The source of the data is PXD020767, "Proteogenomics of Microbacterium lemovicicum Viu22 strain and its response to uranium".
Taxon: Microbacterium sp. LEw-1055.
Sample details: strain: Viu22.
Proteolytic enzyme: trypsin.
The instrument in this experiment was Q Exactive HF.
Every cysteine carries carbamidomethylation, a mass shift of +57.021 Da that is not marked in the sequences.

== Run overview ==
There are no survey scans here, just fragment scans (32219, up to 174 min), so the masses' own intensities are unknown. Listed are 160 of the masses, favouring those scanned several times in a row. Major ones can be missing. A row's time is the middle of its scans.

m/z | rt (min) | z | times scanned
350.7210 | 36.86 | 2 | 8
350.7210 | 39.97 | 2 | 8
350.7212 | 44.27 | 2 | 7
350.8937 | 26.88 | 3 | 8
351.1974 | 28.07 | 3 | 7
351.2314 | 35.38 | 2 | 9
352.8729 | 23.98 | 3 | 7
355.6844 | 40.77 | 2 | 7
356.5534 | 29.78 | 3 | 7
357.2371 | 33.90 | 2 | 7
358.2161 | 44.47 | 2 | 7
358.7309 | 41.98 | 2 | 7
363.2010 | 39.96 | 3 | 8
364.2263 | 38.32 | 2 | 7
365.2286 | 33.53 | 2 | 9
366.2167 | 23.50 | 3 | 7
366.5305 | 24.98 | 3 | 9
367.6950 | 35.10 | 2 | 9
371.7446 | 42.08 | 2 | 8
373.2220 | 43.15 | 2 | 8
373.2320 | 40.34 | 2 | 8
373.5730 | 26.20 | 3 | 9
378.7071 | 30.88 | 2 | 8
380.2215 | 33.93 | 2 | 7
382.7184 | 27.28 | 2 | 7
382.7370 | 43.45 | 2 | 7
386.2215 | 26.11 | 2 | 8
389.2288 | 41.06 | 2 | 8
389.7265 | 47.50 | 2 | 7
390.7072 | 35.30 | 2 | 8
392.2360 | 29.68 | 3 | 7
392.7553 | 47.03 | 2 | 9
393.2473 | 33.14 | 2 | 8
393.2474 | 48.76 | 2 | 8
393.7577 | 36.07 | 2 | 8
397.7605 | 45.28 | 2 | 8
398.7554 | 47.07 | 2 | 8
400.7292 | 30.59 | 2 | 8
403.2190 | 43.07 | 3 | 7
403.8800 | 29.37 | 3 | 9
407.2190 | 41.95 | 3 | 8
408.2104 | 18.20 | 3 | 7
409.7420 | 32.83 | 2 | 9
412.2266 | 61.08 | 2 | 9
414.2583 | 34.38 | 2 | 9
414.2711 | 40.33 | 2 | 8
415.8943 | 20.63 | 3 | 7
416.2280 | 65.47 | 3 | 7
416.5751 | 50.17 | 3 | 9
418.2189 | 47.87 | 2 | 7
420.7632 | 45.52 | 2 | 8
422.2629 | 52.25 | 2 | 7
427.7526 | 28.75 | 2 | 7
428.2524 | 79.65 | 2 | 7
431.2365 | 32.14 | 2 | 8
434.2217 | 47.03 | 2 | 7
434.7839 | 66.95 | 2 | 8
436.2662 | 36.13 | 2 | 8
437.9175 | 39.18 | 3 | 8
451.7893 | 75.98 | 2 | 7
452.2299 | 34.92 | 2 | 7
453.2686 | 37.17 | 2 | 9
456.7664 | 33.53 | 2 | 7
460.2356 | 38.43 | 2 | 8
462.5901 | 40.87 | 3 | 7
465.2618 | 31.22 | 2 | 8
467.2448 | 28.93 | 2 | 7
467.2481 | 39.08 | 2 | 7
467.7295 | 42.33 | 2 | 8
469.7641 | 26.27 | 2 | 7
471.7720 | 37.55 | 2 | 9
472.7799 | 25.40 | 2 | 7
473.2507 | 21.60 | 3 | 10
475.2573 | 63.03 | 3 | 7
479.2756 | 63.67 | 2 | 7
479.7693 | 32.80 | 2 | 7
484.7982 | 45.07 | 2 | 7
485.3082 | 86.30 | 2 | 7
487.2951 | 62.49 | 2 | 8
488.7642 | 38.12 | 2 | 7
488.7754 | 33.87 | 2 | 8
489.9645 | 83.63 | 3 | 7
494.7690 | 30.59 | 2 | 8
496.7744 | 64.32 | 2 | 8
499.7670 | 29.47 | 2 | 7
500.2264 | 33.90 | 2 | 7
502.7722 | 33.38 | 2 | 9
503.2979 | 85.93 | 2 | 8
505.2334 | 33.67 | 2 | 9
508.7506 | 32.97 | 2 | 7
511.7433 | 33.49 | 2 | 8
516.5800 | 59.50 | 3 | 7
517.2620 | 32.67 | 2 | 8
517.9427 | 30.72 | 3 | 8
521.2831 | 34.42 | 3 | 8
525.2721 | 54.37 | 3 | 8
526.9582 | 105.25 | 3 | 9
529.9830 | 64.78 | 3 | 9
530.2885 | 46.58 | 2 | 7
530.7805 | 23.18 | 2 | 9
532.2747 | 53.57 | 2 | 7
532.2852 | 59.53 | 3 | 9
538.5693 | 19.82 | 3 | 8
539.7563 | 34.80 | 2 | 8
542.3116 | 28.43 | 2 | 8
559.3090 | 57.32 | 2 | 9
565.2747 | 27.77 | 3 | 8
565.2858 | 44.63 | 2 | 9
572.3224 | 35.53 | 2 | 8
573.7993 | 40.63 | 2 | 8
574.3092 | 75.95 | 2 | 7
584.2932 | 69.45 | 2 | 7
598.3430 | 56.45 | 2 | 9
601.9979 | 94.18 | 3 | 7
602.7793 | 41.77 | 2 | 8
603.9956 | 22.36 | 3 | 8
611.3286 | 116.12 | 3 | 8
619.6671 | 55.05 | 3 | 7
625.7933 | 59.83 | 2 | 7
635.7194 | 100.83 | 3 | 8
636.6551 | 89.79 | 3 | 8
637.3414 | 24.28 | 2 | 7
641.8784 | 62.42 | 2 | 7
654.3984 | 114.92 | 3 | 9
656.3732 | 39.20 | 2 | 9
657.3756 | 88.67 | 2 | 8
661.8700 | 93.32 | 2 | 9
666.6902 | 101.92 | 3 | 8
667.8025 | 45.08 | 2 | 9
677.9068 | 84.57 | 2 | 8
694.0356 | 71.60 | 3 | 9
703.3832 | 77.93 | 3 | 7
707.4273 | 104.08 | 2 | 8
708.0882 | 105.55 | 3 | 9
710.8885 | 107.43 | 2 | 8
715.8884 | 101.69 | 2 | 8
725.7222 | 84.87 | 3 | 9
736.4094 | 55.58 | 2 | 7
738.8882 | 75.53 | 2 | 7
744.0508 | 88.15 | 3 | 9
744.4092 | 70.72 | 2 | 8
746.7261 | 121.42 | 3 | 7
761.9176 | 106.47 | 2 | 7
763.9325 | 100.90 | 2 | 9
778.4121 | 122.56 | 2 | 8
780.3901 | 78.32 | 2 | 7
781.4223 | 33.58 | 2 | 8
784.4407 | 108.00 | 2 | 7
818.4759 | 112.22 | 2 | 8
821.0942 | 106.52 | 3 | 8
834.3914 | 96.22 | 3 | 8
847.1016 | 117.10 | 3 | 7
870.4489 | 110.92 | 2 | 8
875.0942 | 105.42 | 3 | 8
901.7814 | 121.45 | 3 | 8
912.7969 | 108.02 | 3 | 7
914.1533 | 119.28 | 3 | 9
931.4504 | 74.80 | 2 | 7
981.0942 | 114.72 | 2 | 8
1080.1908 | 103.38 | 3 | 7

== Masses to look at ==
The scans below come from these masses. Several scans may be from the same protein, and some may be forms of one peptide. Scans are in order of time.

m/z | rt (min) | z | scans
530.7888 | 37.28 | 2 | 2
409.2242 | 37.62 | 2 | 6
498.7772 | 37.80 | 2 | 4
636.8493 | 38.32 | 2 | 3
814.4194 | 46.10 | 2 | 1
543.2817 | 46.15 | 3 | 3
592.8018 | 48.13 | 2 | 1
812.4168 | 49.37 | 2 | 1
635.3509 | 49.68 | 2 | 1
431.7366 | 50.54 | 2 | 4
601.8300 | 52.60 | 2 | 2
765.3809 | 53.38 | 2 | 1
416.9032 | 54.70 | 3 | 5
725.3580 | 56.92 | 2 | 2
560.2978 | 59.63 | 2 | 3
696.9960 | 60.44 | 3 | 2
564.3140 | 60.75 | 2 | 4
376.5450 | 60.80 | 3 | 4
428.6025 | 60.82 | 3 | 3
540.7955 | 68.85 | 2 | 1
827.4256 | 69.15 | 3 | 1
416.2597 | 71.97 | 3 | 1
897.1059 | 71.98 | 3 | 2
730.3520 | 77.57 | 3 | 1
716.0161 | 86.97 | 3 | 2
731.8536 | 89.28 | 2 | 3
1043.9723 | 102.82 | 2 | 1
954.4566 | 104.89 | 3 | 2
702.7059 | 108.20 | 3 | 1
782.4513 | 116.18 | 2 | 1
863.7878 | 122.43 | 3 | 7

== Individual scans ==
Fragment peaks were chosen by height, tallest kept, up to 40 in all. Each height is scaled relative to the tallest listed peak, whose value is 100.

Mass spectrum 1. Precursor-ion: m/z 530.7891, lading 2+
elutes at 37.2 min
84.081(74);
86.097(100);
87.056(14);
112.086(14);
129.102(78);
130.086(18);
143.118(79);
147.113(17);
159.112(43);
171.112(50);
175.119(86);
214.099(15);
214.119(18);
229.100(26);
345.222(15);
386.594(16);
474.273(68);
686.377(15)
Matches: no reliable match

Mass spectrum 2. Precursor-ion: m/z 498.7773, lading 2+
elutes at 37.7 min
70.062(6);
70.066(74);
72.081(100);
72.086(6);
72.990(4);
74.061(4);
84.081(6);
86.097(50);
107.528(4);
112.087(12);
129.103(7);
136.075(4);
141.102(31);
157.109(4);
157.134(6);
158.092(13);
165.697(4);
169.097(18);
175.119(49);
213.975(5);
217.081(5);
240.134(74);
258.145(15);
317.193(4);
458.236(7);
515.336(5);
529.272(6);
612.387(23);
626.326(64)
Matches:
1. ASVIPAGPER [likely]
2. ASVLPAGPER [long shot]
These differ only by I and L, which have the same mass.
From: NADH dehydrogenase (NS220_12280, A0A147EVG0, Microbacterium testaceum)
Identified fragments, assuming the first: {"P immonium": 70.07, "V immonium": 72.08, "L/I immonium": 86.10, "R-17 immonium": 112.09, "int(PA-28)": 141.10, "y1-18": 157.11, "y1-17": 158.09, "int(PA)": 169.10, "y1": 175.12, "b3-18": 240.13, "b3": 258.15, "y4": 458.24, "y5": 529.27, "y6": 626.33}

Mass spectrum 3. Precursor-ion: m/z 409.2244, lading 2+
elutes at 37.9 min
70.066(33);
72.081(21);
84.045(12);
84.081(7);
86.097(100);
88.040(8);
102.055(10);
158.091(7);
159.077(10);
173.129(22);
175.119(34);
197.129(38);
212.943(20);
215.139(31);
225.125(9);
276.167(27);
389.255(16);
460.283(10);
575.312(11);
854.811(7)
Matches:
1. ELDALTR [near certain]
Identified fragments: {"E-18 immonium": 84.05, "L/I immonium": 86.10, "D immonium": 88.04, "a1": 102.06, "y1-17": 158.09, "y1": 175.12, "a2": 215.14, "b2-18": 225.13, "y2": 276.17, "y3": 389.26, "y4": 460.28, "y5": 575.31}

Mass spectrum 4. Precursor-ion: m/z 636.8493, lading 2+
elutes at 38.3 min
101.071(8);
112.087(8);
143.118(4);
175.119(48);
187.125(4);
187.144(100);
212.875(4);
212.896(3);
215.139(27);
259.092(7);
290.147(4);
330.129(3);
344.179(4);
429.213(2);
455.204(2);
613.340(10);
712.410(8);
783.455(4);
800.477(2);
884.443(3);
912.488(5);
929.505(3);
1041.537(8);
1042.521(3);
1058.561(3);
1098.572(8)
Matches:
1. TIEEAVAIRDR [near certain]
From: NADH dehydrogenase (NS220_12280, A0A147EVG0, Microbacterium testaceum)
Identified fragments: {"R-17 immonium": 112.09, "y1": 175.12, "a2": 187.14, "b2": 215.14, "int(EE)": 259.09, "y2": 290.15, "int(EEA)": 330.13, "b3": 344.18, "y3-17": 429.21, "y5-17": 613.34, "y6-17": 712.41, "y7-17": 783.46, "y7": 800.48, "y8-17": 912.49, "y8": 929.51, "y9-17": 1041.54, "y9": 1058.56, "b10": 1098.57}

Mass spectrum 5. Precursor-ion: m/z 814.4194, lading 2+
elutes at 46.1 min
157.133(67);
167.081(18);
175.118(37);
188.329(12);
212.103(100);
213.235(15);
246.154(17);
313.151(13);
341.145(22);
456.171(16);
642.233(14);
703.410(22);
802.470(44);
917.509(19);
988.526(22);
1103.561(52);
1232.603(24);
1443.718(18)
Matches:
1. ALPNEDADVSKEIAR [near certain]
Identified fragments: {"a2": 157.13, "y1": 175.12, "int(PN)": 212.10, "y2": 246.15, "int(PNE)": 341.15, "int(PNED)": 456.17, "int(PNEDAD)": 642.23, "y6": 703.41, "y7": 802.47, "y8": 917.51, "y9": 988.53, "y10": 1103.56, "y11": 1232.60, "y13": 1443.72}

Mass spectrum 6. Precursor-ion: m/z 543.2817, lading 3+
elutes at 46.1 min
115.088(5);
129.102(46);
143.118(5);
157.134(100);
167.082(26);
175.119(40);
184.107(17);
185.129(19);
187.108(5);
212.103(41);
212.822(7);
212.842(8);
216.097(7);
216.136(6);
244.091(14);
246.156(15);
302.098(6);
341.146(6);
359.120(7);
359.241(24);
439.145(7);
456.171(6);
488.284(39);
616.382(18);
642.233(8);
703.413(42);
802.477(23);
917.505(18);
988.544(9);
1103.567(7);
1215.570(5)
Same neutral mass as scan 5, in a different charge state and at about the same time. Shared peaks include that scan's y1, y2, y6, y7, y8, y9 and y10.
Matches:
1. ALPNEDADVSKEIAR [near certain]
Identified fragments: {"a2": 157.13, "y1": 175.12, "int(PN-28)": 184.11, "b2": 185.13, "int(VS)": 187.11, "int(PN)": 212.10, "int(NE-28)": 216.10, "int(SK)": 216.14, "int(NE)": 244.09, "y2": 246.16, "int(DAD)": 302.10, "int(PNE)": 341.15, "int(NED)": 359.12, "y3": 359.24, "int(PNED)": 456.17, "y4": 488.28, "y5": 616.38, "int(PNEDAD)": 642.23, "y6": 703.41, "y7": 802.48, "y8": 917.51, "y9": 988.54, "y10": 1103.57}

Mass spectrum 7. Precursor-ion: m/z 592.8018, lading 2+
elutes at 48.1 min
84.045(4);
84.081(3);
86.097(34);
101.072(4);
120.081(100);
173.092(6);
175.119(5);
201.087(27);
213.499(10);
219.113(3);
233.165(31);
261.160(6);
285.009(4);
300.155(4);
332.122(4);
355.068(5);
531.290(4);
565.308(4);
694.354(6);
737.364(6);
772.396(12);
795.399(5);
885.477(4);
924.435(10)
Matches:
1. FLETYGRPTT [very likely]
Identified fragments: {"E-18 immonium": 84.05, "L/I immonium": 86.10, "F immonium": 120.08, "a2": 233.17, "b2": 261.16, "y3-18": 300.16, "y5": 531.29, "y6": 694.35, "y7": 795.40, "y8": 924.44}

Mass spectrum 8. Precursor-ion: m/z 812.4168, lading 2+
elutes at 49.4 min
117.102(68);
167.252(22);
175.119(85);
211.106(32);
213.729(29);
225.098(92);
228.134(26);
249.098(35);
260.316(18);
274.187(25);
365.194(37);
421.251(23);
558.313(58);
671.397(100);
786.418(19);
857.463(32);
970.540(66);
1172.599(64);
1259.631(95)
Matches:
1. VQHSSDLADIHFVR [near certain]
Identified fragments: {"y1": 175.12, "b2-17": 211.11, "int(HS)": 225.10, "b2": 228.13, "y2": 274.19, "b3": 365.19, "y3": 421.25, "y4": 558.31, "y5": 671.40, "y6": 786.42, "y7": 857.46, "y8": 970.54, "y10": 1172.60, "y11": 1259.63}

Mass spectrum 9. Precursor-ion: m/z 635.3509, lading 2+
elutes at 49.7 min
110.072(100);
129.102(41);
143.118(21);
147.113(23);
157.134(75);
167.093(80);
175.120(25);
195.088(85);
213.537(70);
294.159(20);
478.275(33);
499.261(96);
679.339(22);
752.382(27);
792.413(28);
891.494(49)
Matches:
1. AIGHVLPELNGK with a sodium ion in place of a proton (+21.982 Da) (unlocalised) [toss-up]
Identified fragments: {"H immonium": 110.07, "y1-18": 129.10, "y1": 147.11, "a2": 157.13, "int(GH-28)": 167.09, "int(GH)": 195.09, "int(GHV)": 294.16, "b5": 478.28, "y6": 679.34, "y7": 792.41, "y8": 891.49}

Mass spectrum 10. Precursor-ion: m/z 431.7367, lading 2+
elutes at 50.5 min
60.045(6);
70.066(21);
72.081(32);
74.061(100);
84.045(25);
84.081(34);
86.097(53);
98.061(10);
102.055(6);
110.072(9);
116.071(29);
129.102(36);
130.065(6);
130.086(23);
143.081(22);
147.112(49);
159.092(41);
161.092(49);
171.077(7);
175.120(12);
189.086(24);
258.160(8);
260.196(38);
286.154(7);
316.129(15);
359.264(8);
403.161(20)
Matches:
1. TSEWVLK [near certain]
From: NADH dehydrogenase (NS220_12280, A0A147EVG0, Microbacterium testaceum)
Identified fragments: {"S immonium": 60.05, "V immonium": 72.08, "a1": 74.06, "E-18 immonium": 84.05, "K-17 immonium": 84.08, "L/I immonium": 86.10, "E immonium": 102.06, "y1-18": 129.10, "y1-17": 130.09, "y1": 147.11, "W immonium": 159.09, "a2": 161.09, "b2-18": 171.08, "b2": 189.09, "int(WV-28)": 258.16, "y2": 260.20, "int(WV)": 286.15, "int(EW)": 316.13, "y3": 359.26, "int(SEW)": 403.16}

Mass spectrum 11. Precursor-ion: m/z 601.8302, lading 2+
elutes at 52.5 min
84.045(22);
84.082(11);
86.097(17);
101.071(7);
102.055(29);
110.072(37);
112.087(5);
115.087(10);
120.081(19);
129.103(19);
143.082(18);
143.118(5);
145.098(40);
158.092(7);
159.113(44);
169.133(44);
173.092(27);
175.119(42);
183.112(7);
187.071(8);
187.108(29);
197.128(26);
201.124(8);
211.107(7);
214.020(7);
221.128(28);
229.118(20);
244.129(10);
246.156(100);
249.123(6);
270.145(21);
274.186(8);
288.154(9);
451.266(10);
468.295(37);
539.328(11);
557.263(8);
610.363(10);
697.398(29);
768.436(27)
Matches:
1. SVTFASAAPPVR [near certain]
From: Amidophosphoribosyltransferase (purF, A0A4Y4B4J9, Microbacterium maritypicum)
Identified fragments: {"R-17 immonium": 112.09, "F immonium": 120.08, "y1-17": 158.09, "a2": 159.11, "y1": 175.12, "b2": 187.11, "b3-18": 270.15, "y2": 274.19, "b3": 288.15, "y4-17": 451.27, "y4": 468.30, "y5": 539.33, "y6": 610.36, "y7": 697.40, "y8": 768.44}

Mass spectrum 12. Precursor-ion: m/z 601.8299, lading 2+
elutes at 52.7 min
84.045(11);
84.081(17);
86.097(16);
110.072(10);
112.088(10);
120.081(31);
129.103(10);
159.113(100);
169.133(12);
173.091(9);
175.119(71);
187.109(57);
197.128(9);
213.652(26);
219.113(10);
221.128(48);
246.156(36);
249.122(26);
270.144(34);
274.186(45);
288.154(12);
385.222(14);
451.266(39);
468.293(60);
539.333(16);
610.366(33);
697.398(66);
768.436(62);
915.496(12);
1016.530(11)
Same precursor as scan 11 and at about the same time. Recurring here: scan 11's b3, y1, y2, y4, y5, y6, y7 and y8.
Matches:
1. SVTFASAAPPVR [near certain]
From: Amidophosphoribosyltransferase (purF, A0A4Y4B4J9, Microbacterium maritypicum)
Identified fragments: {"R-17 immonium": 112.09, "F immonium": 120.08, "a2": 159.11, "int(PV-28)": 169.13, "y1": 175.12, "b2": 187.11, "int(PV)": 197.13, "int(FA)": 219.11, "int(TF-28)": 221.13, "int(TF)": 249.12, "b3-18": 270.14, "y2": 274.19, "b3": 288.15, "y4-17": 451.27, "y4": 468.29, "y5": 539.33, "y6": 610.37, "y7": 697.40, "y8": 768.44, "y9": 915.50}

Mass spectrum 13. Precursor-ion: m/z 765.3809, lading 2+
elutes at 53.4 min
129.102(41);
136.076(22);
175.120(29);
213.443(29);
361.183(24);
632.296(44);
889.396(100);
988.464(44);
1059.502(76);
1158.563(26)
Matches:
1. GVGGTVAVAADAAEGER [very likely]
Identified fragments: {"a2": 129.10, "y1": 175.12, "y3": 361.18, "y6": 632.30, "y9": 889.40, "y10": 988.46, "y11": 1059.50, "y12": 1158.56}

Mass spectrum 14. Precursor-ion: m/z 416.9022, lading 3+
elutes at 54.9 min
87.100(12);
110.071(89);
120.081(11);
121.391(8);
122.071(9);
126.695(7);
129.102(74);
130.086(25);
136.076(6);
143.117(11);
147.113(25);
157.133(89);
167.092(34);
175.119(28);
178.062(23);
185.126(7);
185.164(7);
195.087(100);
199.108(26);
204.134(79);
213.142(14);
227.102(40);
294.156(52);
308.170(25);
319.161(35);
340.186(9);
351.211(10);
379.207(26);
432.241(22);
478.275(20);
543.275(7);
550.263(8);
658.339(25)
Matches:
1. AIGHVLPELN[+0.9840]GK [near certain]
Identified fragments: {"H immonium": 110.07, "y1-18": 129.10, "y1-17": 130.09, "y1": 147.11, "a2": 157.13, "int(GH-28)": 167.09, "b2": 185.13, "int(GH)": 195.09, "int(PE-28)": 199.11, "y2": 204.13, "int(PE)": 227.10, "int(GHV)": 294.16, "int(IGH)": 308.17, "y3": 319.16, "int(LPE)": 340.19, "a4": 351.21, "b4": 379.21, "y4": 432.24, "b5": 478.28, "y5-18": 543.28, "y6": 658.34}

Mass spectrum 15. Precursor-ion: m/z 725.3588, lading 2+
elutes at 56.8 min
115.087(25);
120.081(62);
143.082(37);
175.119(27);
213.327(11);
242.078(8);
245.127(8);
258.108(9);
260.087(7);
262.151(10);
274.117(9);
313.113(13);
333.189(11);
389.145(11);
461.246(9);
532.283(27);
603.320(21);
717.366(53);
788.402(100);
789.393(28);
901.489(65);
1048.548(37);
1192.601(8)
Matches:
1. AADGSFLANAAQASR [near certain]
Identified fragments: {"a2": 115.09, "F immonium": 120.08, "b2": 143.08, "y1": 175.12, "int(DGS-18)": 242.08, "y2-17": 245.13, "b3": 258.11, "int(DGS)": 260.09, "y2": 262.15, "y3": 333.19, "y4": 461.25, "y5": 532.28, "y6": 603.32, "y7": 717.37, "y8": 788.40, "y9": 901.49, "y10": 1048.55, "y12": 1192.60}

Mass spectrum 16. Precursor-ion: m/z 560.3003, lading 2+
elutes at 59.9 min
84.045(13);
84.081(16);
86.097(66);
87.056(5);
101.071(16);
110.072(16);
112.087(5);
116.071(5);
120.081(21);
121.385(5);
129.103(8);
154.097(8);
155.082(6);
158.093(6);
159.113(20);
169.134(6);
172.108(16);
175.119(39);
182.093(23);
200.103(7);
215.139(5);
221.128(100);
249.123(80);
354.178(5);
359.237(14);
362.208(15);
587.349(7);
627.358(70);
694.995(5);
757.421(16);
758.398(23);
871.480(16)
Matches:
1. TFIMPGQAVR [very likely]
From: Amidophosphoribosyltransferase (purF, A0A4Y4B4J9, Microbacterium maritypicum)
Identified fragments: {"Q-17 immonium": 84.05, "L/I immonium": 86.10, "Q immonium": 101.07, "R-17 immonium": 112.09, "F immonium": 120.08, "int(PG)": 155.08, "y1-17": 158.09, "int(QA-28)": 172.11, "y1": 175.12, "int(QA)": 200.10, "a2": 221.13, "b2": 249.12, "int(PGQA)": 354.18, "b3": 362.21, "y6": 627.36, "y7": 758.40, "y8": 871.48}

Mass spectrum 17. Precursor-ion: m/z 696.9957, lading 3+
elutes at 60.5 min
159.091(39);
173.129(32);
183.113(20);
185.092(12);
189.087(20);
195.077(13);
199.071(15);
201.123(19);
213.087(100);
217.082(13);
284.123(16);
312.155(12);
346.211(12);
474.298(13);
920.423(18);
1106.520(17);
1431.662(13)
Matches:
1. LSEEAGAPDLWDDTDKAQK [very likely]
Identified fragments: {"W immonium": 159.09, "a2": 173.13, "b2-18": 183.11, "int(PD-28)": 185.09, "int(SE-28)": 189.09, "int(SE-18)": 199.07, "b2": 201.12, "int(PD)": 213.09, "int(SE)": 217.08, "int(APD)": 284.12, "b3-18": 312.16, "y3": 346.21, "y4": 474.30, "y8": 920.42, "y9": 1106.52, "y12": 1431.66}

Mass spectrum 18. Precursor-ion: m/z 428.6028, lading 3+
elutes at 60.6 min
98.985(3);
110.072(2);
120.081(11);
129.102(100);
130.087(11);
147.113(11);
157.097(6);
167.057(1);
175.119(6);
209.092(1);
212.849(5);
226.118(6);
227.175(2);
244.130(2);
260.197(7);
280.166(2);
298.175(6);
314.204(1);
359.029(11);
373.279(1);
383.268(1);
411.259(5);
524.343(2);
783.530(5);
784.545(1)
Matches:
1. GVTDKPSLIILK [very likely]
Identified fragments: {"a2": 129.10, "y1-17": 130.09, "y1": 147.11, "b2": 157.10, "int(LI)": 227.18, "int(DK)": 244.13, "y2": 260.20, "int(PSL-18)": 280.17, "int(PSL)": 298.18, "y3": 373.28, "y7-18(2+)": 383.27, "int(PSLI)": 411.26, "int(PSLII)": 524.34, "y7": 783.53}

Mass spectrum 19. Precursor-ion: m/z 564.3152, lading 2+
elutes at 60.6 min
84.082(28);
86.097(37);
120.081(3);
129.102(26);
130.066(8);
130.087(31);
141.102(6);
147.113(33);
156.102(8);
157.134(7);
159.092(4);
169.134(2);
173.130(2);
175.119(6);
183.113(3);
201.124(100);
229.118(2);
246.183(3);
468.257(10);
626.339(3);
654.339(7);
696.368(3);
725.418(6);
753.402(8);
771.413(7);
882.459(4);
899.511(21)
Matches:
1. DIPVRDWVK [near certain]
Identified fragments: {"K-17 immonium": 84.08, "L/I immonium": 86.10, "y1-18": 129.10, "y1-17": 130.09, "y1": 147.11, "W immonium": 159.09, "a2": 201.12, "b2": 229.12, "y2": 246.18, "int(PVRD)": 468.26, "int(PVRDW)": 654.34, "b6": 696.37, "int(PVRDWV)": 753.40, "y7": 899.51}

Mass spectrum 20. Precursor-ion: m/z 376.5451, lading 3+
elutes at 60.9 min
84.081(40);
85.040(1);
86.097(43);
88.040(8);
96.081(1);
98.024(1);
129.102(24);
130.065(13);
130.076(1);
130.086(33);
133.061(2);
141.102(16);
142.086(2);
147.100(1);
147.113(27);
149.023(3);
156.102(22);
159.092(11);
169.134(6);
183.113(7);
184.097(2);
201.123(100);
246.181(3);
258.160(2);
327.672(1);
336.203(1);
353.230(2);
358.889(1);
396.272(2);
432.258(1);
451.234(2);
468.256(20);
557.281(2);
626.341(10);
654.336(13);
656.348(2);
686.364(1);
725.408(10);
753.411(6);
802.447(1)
Matches:
1. DIPVRDWVK [near certain]
Identified fragments: {"K-17 immonium": 84.08, "L/I immonium": 86.10, "a1": 88.04, "y1-18": 129.10, "y1-17": 130.09, "y1": 147.11, "W immonium": 159.09, "a2": 201.12, "y2": 246.18, "int(PVR)": 353.23, "y3": 432.26, "int(PVRD)": 468.26, "int(VRDW)": 557.28, "int(PVRDW)": 654.34, "y5-17": 686.36, "y6": 802.45}

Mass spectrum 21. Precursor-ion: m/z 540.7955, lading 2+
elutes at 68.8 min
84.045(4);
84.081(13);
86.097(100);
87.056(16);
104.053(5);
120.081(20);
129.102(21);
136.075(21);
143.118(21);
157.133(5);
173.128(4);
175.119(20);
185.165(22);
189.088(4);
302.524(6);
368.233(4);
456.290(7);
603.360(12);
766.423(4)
Matches:
1. LSNYFAPLR [near certain]
From: UvrABC system protein C (uvrC, A0A4Y4B2Y4, Microbacterium maritypicum)
Identified fragments: {"L/I immonium": 86.10, "N immonium": 87.06, "F immonium": 120.08, "Y immonium": 136.08, "a2": 173.13, "y1": 175.12, "y3-17": 368.23, "y4": 456.29, "y5": 603.36, "y6": 766.42}

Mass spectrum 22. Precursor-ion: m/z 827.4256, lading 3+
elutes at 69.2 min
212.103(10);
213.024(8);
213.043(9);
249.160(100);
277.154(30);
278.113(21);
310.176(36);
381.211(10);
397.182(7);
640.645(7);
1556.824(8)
Matches:
1. IYNPNGQHYTSVDRDLLLAYK [toss-up]
Identified fragments: {"int(NP)": 212.10, "a2": 249.16, "b2": 277.15, "int(YN)": 278.11, "y2": 310.18, "y3": 381.21, "int(PNGQ)": 397.18, "y13": 1556.82}

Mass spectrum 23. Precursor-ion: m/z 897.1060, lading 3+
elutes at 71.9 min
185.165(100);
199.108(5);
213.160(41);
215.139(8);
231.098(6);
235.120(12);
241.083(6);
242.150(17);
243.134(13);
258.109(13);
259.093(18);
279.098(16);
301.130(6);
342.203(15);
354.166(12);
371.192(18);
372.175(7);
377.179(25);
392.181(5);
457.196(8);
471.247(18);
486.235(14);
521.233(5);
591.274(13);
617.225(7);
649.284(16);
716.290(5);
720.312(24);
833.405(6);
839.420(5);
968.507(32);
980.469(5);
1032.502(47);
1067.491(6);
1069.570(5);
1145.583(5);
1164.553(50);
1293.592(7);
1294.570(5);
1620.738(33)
Matches:
1. VIEEIGKYHPTEEPSFIEVDSDR [near certain]
From: Small ribosomal subunit protein bS16 (rpsP, A0A147F7A3, Microbacterium testaceum)
Identified fragments: {"a2": 185.17, "int(PT)": 199.11, "b2": 213.16, "int(IE-28)": 215.14, "int(TE)": 231.10, "int(HP)": 235.12, "int(EE-18)": 241.08, "int(IE)": 243.13, "int(EE)": 259.09, "int(YH)": 301.13, "b3": 342.20, "int(IEE-18)": 354.17, "int(IEE)": 372.18, "y3": 377.18, "int(PTEE)": 457.20, "b4": 471.25, "y5": 591.27, "y6": 720.31, "y7": 833.41, "y8": 980.47, "y9": 1067.49, "b9": 1069.57, "y10": 1164.55, "y11": 1293.59, "y14": 1620.74}
Likely co-fragmented peptide: YDIQEIPADM[+15.9949]ADVVAK, charge 2, m/z 897.44; its peaks: b2 279.10, b3 392.18, b5 649.28, y10 1032.50, y11 1145.58

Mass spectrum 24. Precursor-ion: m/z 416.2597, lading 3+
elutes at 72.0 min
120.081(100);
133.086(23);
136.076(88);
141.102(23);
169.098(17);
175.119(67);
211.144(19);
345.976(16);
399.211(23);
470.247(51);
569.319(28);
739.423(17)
Matches:
1. APLLIAVVASHR [near certain]
Identified fragments: {"a2": 141.10, "b2": 169.10, "y1": 175.12, "int(PL)": 211.14, "y3": 399.21, "y4": 470.25, "y5": 569.32, "y7": 739.42}

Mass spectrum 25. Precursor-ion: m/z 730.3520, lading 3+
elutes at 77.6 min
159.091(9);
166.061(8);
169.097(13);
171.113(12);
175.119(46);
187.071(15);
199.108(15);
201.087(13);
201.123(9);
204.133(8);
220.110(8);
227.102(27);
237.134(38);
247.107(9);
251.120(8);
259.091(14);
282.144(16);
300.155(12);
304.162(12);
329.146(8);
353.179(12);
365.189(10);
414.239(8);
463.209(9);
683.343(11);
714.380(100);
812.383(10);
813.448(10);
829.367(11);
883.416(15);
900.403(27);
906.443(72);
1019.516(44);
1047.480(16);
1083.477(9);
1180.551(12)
Matches:
1. ELAREDDAFAEEVPALEER [very likely]
Identified fragments: {"y1": 175.12, "y2": 304.16, "y6": 714.38, "y7": 813.45, "b7": 829.37, "b8": 900.40, "b9": 1047.48}

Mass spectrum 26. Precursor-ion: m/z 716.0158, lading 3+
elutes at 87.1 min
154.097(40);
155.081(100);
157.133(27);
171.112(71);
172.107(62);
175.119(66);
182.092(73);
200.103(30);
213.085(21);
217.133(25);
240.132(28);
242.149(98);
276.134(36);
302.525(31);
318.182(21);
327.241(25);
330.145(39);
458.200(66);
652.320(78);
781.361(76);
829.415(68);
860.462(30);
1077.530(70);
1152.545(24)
Matches:
1. QAFAGLFSTADQKEGMAAFR [very likely]
Identified fragments: {"int(GL)": 171.11, "a2": 172.11, "y1": 175.12, "b2-18": 182.09, "b2": 200.10, "int(AGL)": 242.15, "int(FAG)": 276.13, "int(GLF)": 318.18, "b3-17": 330.15, "b5-17": 458.20, "y6": 652.32, "y7": 781.36, "y10": 1152.55}

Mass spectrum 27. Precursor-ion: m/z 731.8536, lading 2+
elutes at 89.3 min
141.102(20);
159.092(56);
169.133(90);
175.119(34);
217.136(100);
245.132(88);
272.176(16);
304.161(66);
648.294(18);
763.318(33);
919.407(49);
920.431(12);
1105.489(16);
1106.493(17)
Matches:
1. LMLWGVDATGDER [near certain]
Identified fragments: {"W immonium": 159.09, "y1": 175.12, "a2": 217.14, "b2": 245.13, "y2": 304.16, "y6": 648.29, "y7": 763.32, "y9": 919.41, "y10": 1105.49, "y10 iso1": 1106.49}

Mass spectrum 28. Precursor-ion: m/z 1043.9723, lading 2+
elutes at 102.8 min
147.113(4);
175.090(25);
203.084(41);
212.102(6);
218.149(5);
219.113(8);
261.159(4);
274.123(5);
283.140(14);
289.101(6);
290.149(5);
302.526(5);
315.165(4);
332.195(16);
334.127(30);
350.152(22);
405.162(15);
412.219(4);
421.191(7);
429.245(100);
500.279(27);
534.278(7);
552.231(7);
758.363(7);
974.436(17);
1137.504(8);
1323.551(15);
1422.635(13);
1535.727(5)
Matches:
1. AMMAFLVDAYSEEEAPNAK [near certain]
Identified fragments: {"y1": 147.11, "a2": 175.09, "b2": 203.08, "int(PN)": 212.10, "y2": 218.15, "int(AF)": 219.11, "int(FL)": 261.16, "int(APN)": 283.14, "y3-17": 315.17, "y3": 332.20, "b3": 334.13, "int(MAF)": 350.15, "b4": 405.16, "y4-17": 412.22, "y4": 429.25, "y5": 500.28, "b5": 552.23, "y7": 758.36, "y9": 974.44, "y10": 1137.50, "y12": 1323.55, "y13": 1422.64, "y14": 1535.73}

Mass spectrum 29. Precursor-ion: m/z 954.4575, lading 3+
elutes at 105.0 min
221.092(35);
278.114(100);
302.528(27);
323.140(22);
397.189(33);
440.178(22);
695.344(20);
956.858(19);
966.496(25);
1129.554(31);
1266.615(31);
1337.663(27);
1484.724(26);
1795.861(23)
Matches:
1. GYGFIAPSDGTPDVFAHYSAIASTGGFR [very likely]
Identified fragments: {"b2": 221.09, "b3": 278.11, "y7": 695.34, "y10": 966.50, "y11": 1129.55, "y12": 1266.62, "y13": 1337.66, "y14": 1484.72, "y17": 1795.86}

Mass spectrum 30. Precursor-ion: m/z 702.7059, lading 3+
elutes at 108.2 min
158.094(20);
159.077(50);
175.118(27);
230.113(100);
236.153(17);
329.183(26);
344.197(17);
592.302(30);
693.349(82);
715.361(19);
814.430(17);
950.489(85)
Matches:
1. TGAVTDAVLSQLGSLTSGSVSR [very likely]
Identified fragments: {"y1-17": 158.09, "b2": 159.08, "y1": 175.12, "b3": 230.11, "b4": 329.18, "y3-17": 344.20, "y6": 592.30, "y7": 693.35, "b8": 715.36, "y10": 950.49}

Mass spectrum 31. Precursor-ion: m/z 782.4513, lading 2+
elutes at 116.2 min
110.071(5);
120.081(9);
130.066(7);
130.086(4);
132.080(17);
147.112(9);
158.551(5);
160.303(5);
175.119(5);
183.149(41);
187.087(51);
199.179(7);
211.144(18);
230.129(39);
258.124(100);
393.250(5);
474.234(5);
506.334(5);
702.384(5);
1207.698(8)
Matches:
1. AWVPIYNTLIFVK [very likely]
Identified fragments: {"F immonium": 120.08, "y1-17": 130.09, "y1": 147.11, "int(PI-28)": 183.15, "int(PI)": 211.14, "a2": 230.13, "b2": 258.12, "y3": 393.25, "y4": 506.33, "int(PIYNTL)": 702.38, "y10": 1207.70}

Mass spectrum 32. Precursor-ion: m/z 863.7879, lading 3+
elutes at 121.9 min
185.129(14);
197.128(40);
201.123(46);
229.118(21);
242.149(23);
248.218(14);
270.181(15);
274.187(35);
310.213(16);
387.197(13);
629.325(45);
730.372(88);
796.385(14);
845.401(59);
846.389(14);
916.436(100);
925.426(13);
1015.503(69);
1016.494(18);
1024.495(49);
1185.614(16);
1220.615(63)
Matches:
1. DLFEKYEVPVLAGIVADTPEEVR [near certain]
Identified fragments: {"int(LA)": 185.13, "int(VP)": 197.13, "a2": 201.12, "b2": 229.12, "int(LAG)": 242.15, "int(GIV)": 270.18, "y2": 274.19, "int(PVL)": 310.21, "y5": 629.33, "y6": 730.37, "b6": 796.39, "y7": 845.40, "y8": 916.44, "b7": 925.43, "y9": 1015.50, "b8": 1024.50, "y11": 1185.61, "b10": 1220.62}

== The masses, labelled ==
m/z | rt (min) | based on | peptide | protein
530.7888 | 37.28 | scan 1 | unlabelled | -
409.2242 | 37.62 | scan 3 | ELDALTR | -
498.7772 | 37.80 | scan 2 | ASVIPAGPER (I or L uncertain) | NADH dehydrogenase (A0A147EVG0)
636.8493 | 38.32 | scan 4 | TIEEAVAIRDR | NADH dehydrogenase (A0A147EVG0)
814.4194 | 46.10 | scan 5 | ALPNEDADVSKEIAR | -
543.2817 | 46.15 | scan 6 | ALPNEDADVSKEIAR | -
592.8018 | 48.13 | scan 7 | FLETYGRPTT | -
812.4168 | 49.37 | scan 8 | VQHSSDLADIHFVR | -
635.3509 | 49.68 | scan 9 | AIGHVLPELNGK with a sodium ion in place of a proton (+21.982 Da) (unlocalised) (only a guess) | -
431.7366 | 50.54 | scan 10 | TSEWVLK | NADH dehydrogenase (A0A147EVG0)
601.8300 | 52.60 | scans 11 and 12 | SVTFASAAPPVR | purF
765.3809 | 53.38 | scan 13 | GVGGTVAVAADAAEGER | -
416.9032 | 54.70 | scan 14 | AIGHVLPELN[+0.9840]GK | -
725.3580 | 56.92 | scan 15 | AADGSFLANAAQASR | -
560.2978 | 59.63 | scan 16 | TFIMPGQAVR | purF
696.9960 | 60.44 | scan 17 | LSEEAGAPDLWDDTDKAQK | -
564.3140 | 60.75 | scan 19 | DIPVRDWVK | -
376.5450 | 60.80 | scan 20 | DIPVRDWVK | -
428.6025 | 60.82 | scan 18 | GVTDKPSLIILK | -
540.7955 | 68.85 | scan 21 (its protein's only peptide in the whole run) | LSNYFAPLR | uvrC (rests on one peptide)
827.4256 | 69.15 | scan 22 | IYNPNGQHYTSVDRDLLLAYK (uncertain) | -
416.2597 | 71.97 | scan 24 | APLLIAVVASHR | -
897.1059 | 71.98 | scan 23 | VIEEIGKYHPTEEPSFIEVDSDR | rpsP
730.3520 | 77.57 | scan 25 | ELAREDDAFAEEVPALEER | -
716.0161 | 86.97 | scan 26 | QAFAGLFSTADQKEGMAAFR | -
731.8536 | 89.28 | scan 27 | LMLWGVDATGDER | -
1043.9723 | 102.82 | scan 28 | AMMAFLVDAYSEEEAPNAK | -
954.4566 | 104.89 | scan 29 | GYGFIAPSDGTPDVFAHYSAIASTGGFR | -
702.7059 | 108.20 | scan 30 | TGAVTDAVLSQLGSLTSGSVSR | -
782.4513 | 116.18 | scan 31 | AWVPIYNTLIFVK | -
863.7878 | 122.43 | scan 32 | DLFEKYEVPVLAGIVADTPEEVR | -

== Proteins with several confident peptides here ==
- Scans 2, 4 and 10: 3 peptides of NADH dehydrogenase (NS220_12280, A0A147EVG0, Microbacterium testaceum). These scans cover residues 130-140, 148-157 and 217-223 of its 461 residues.
- Scans 11, 12 and 16: 2 peptides of Amidophosphoribosyltransferase (purF, A0A4Y4B4J9, Microbacterium maritypicum). These scans cover residues 340-349 and 396-407 of its 490 residues.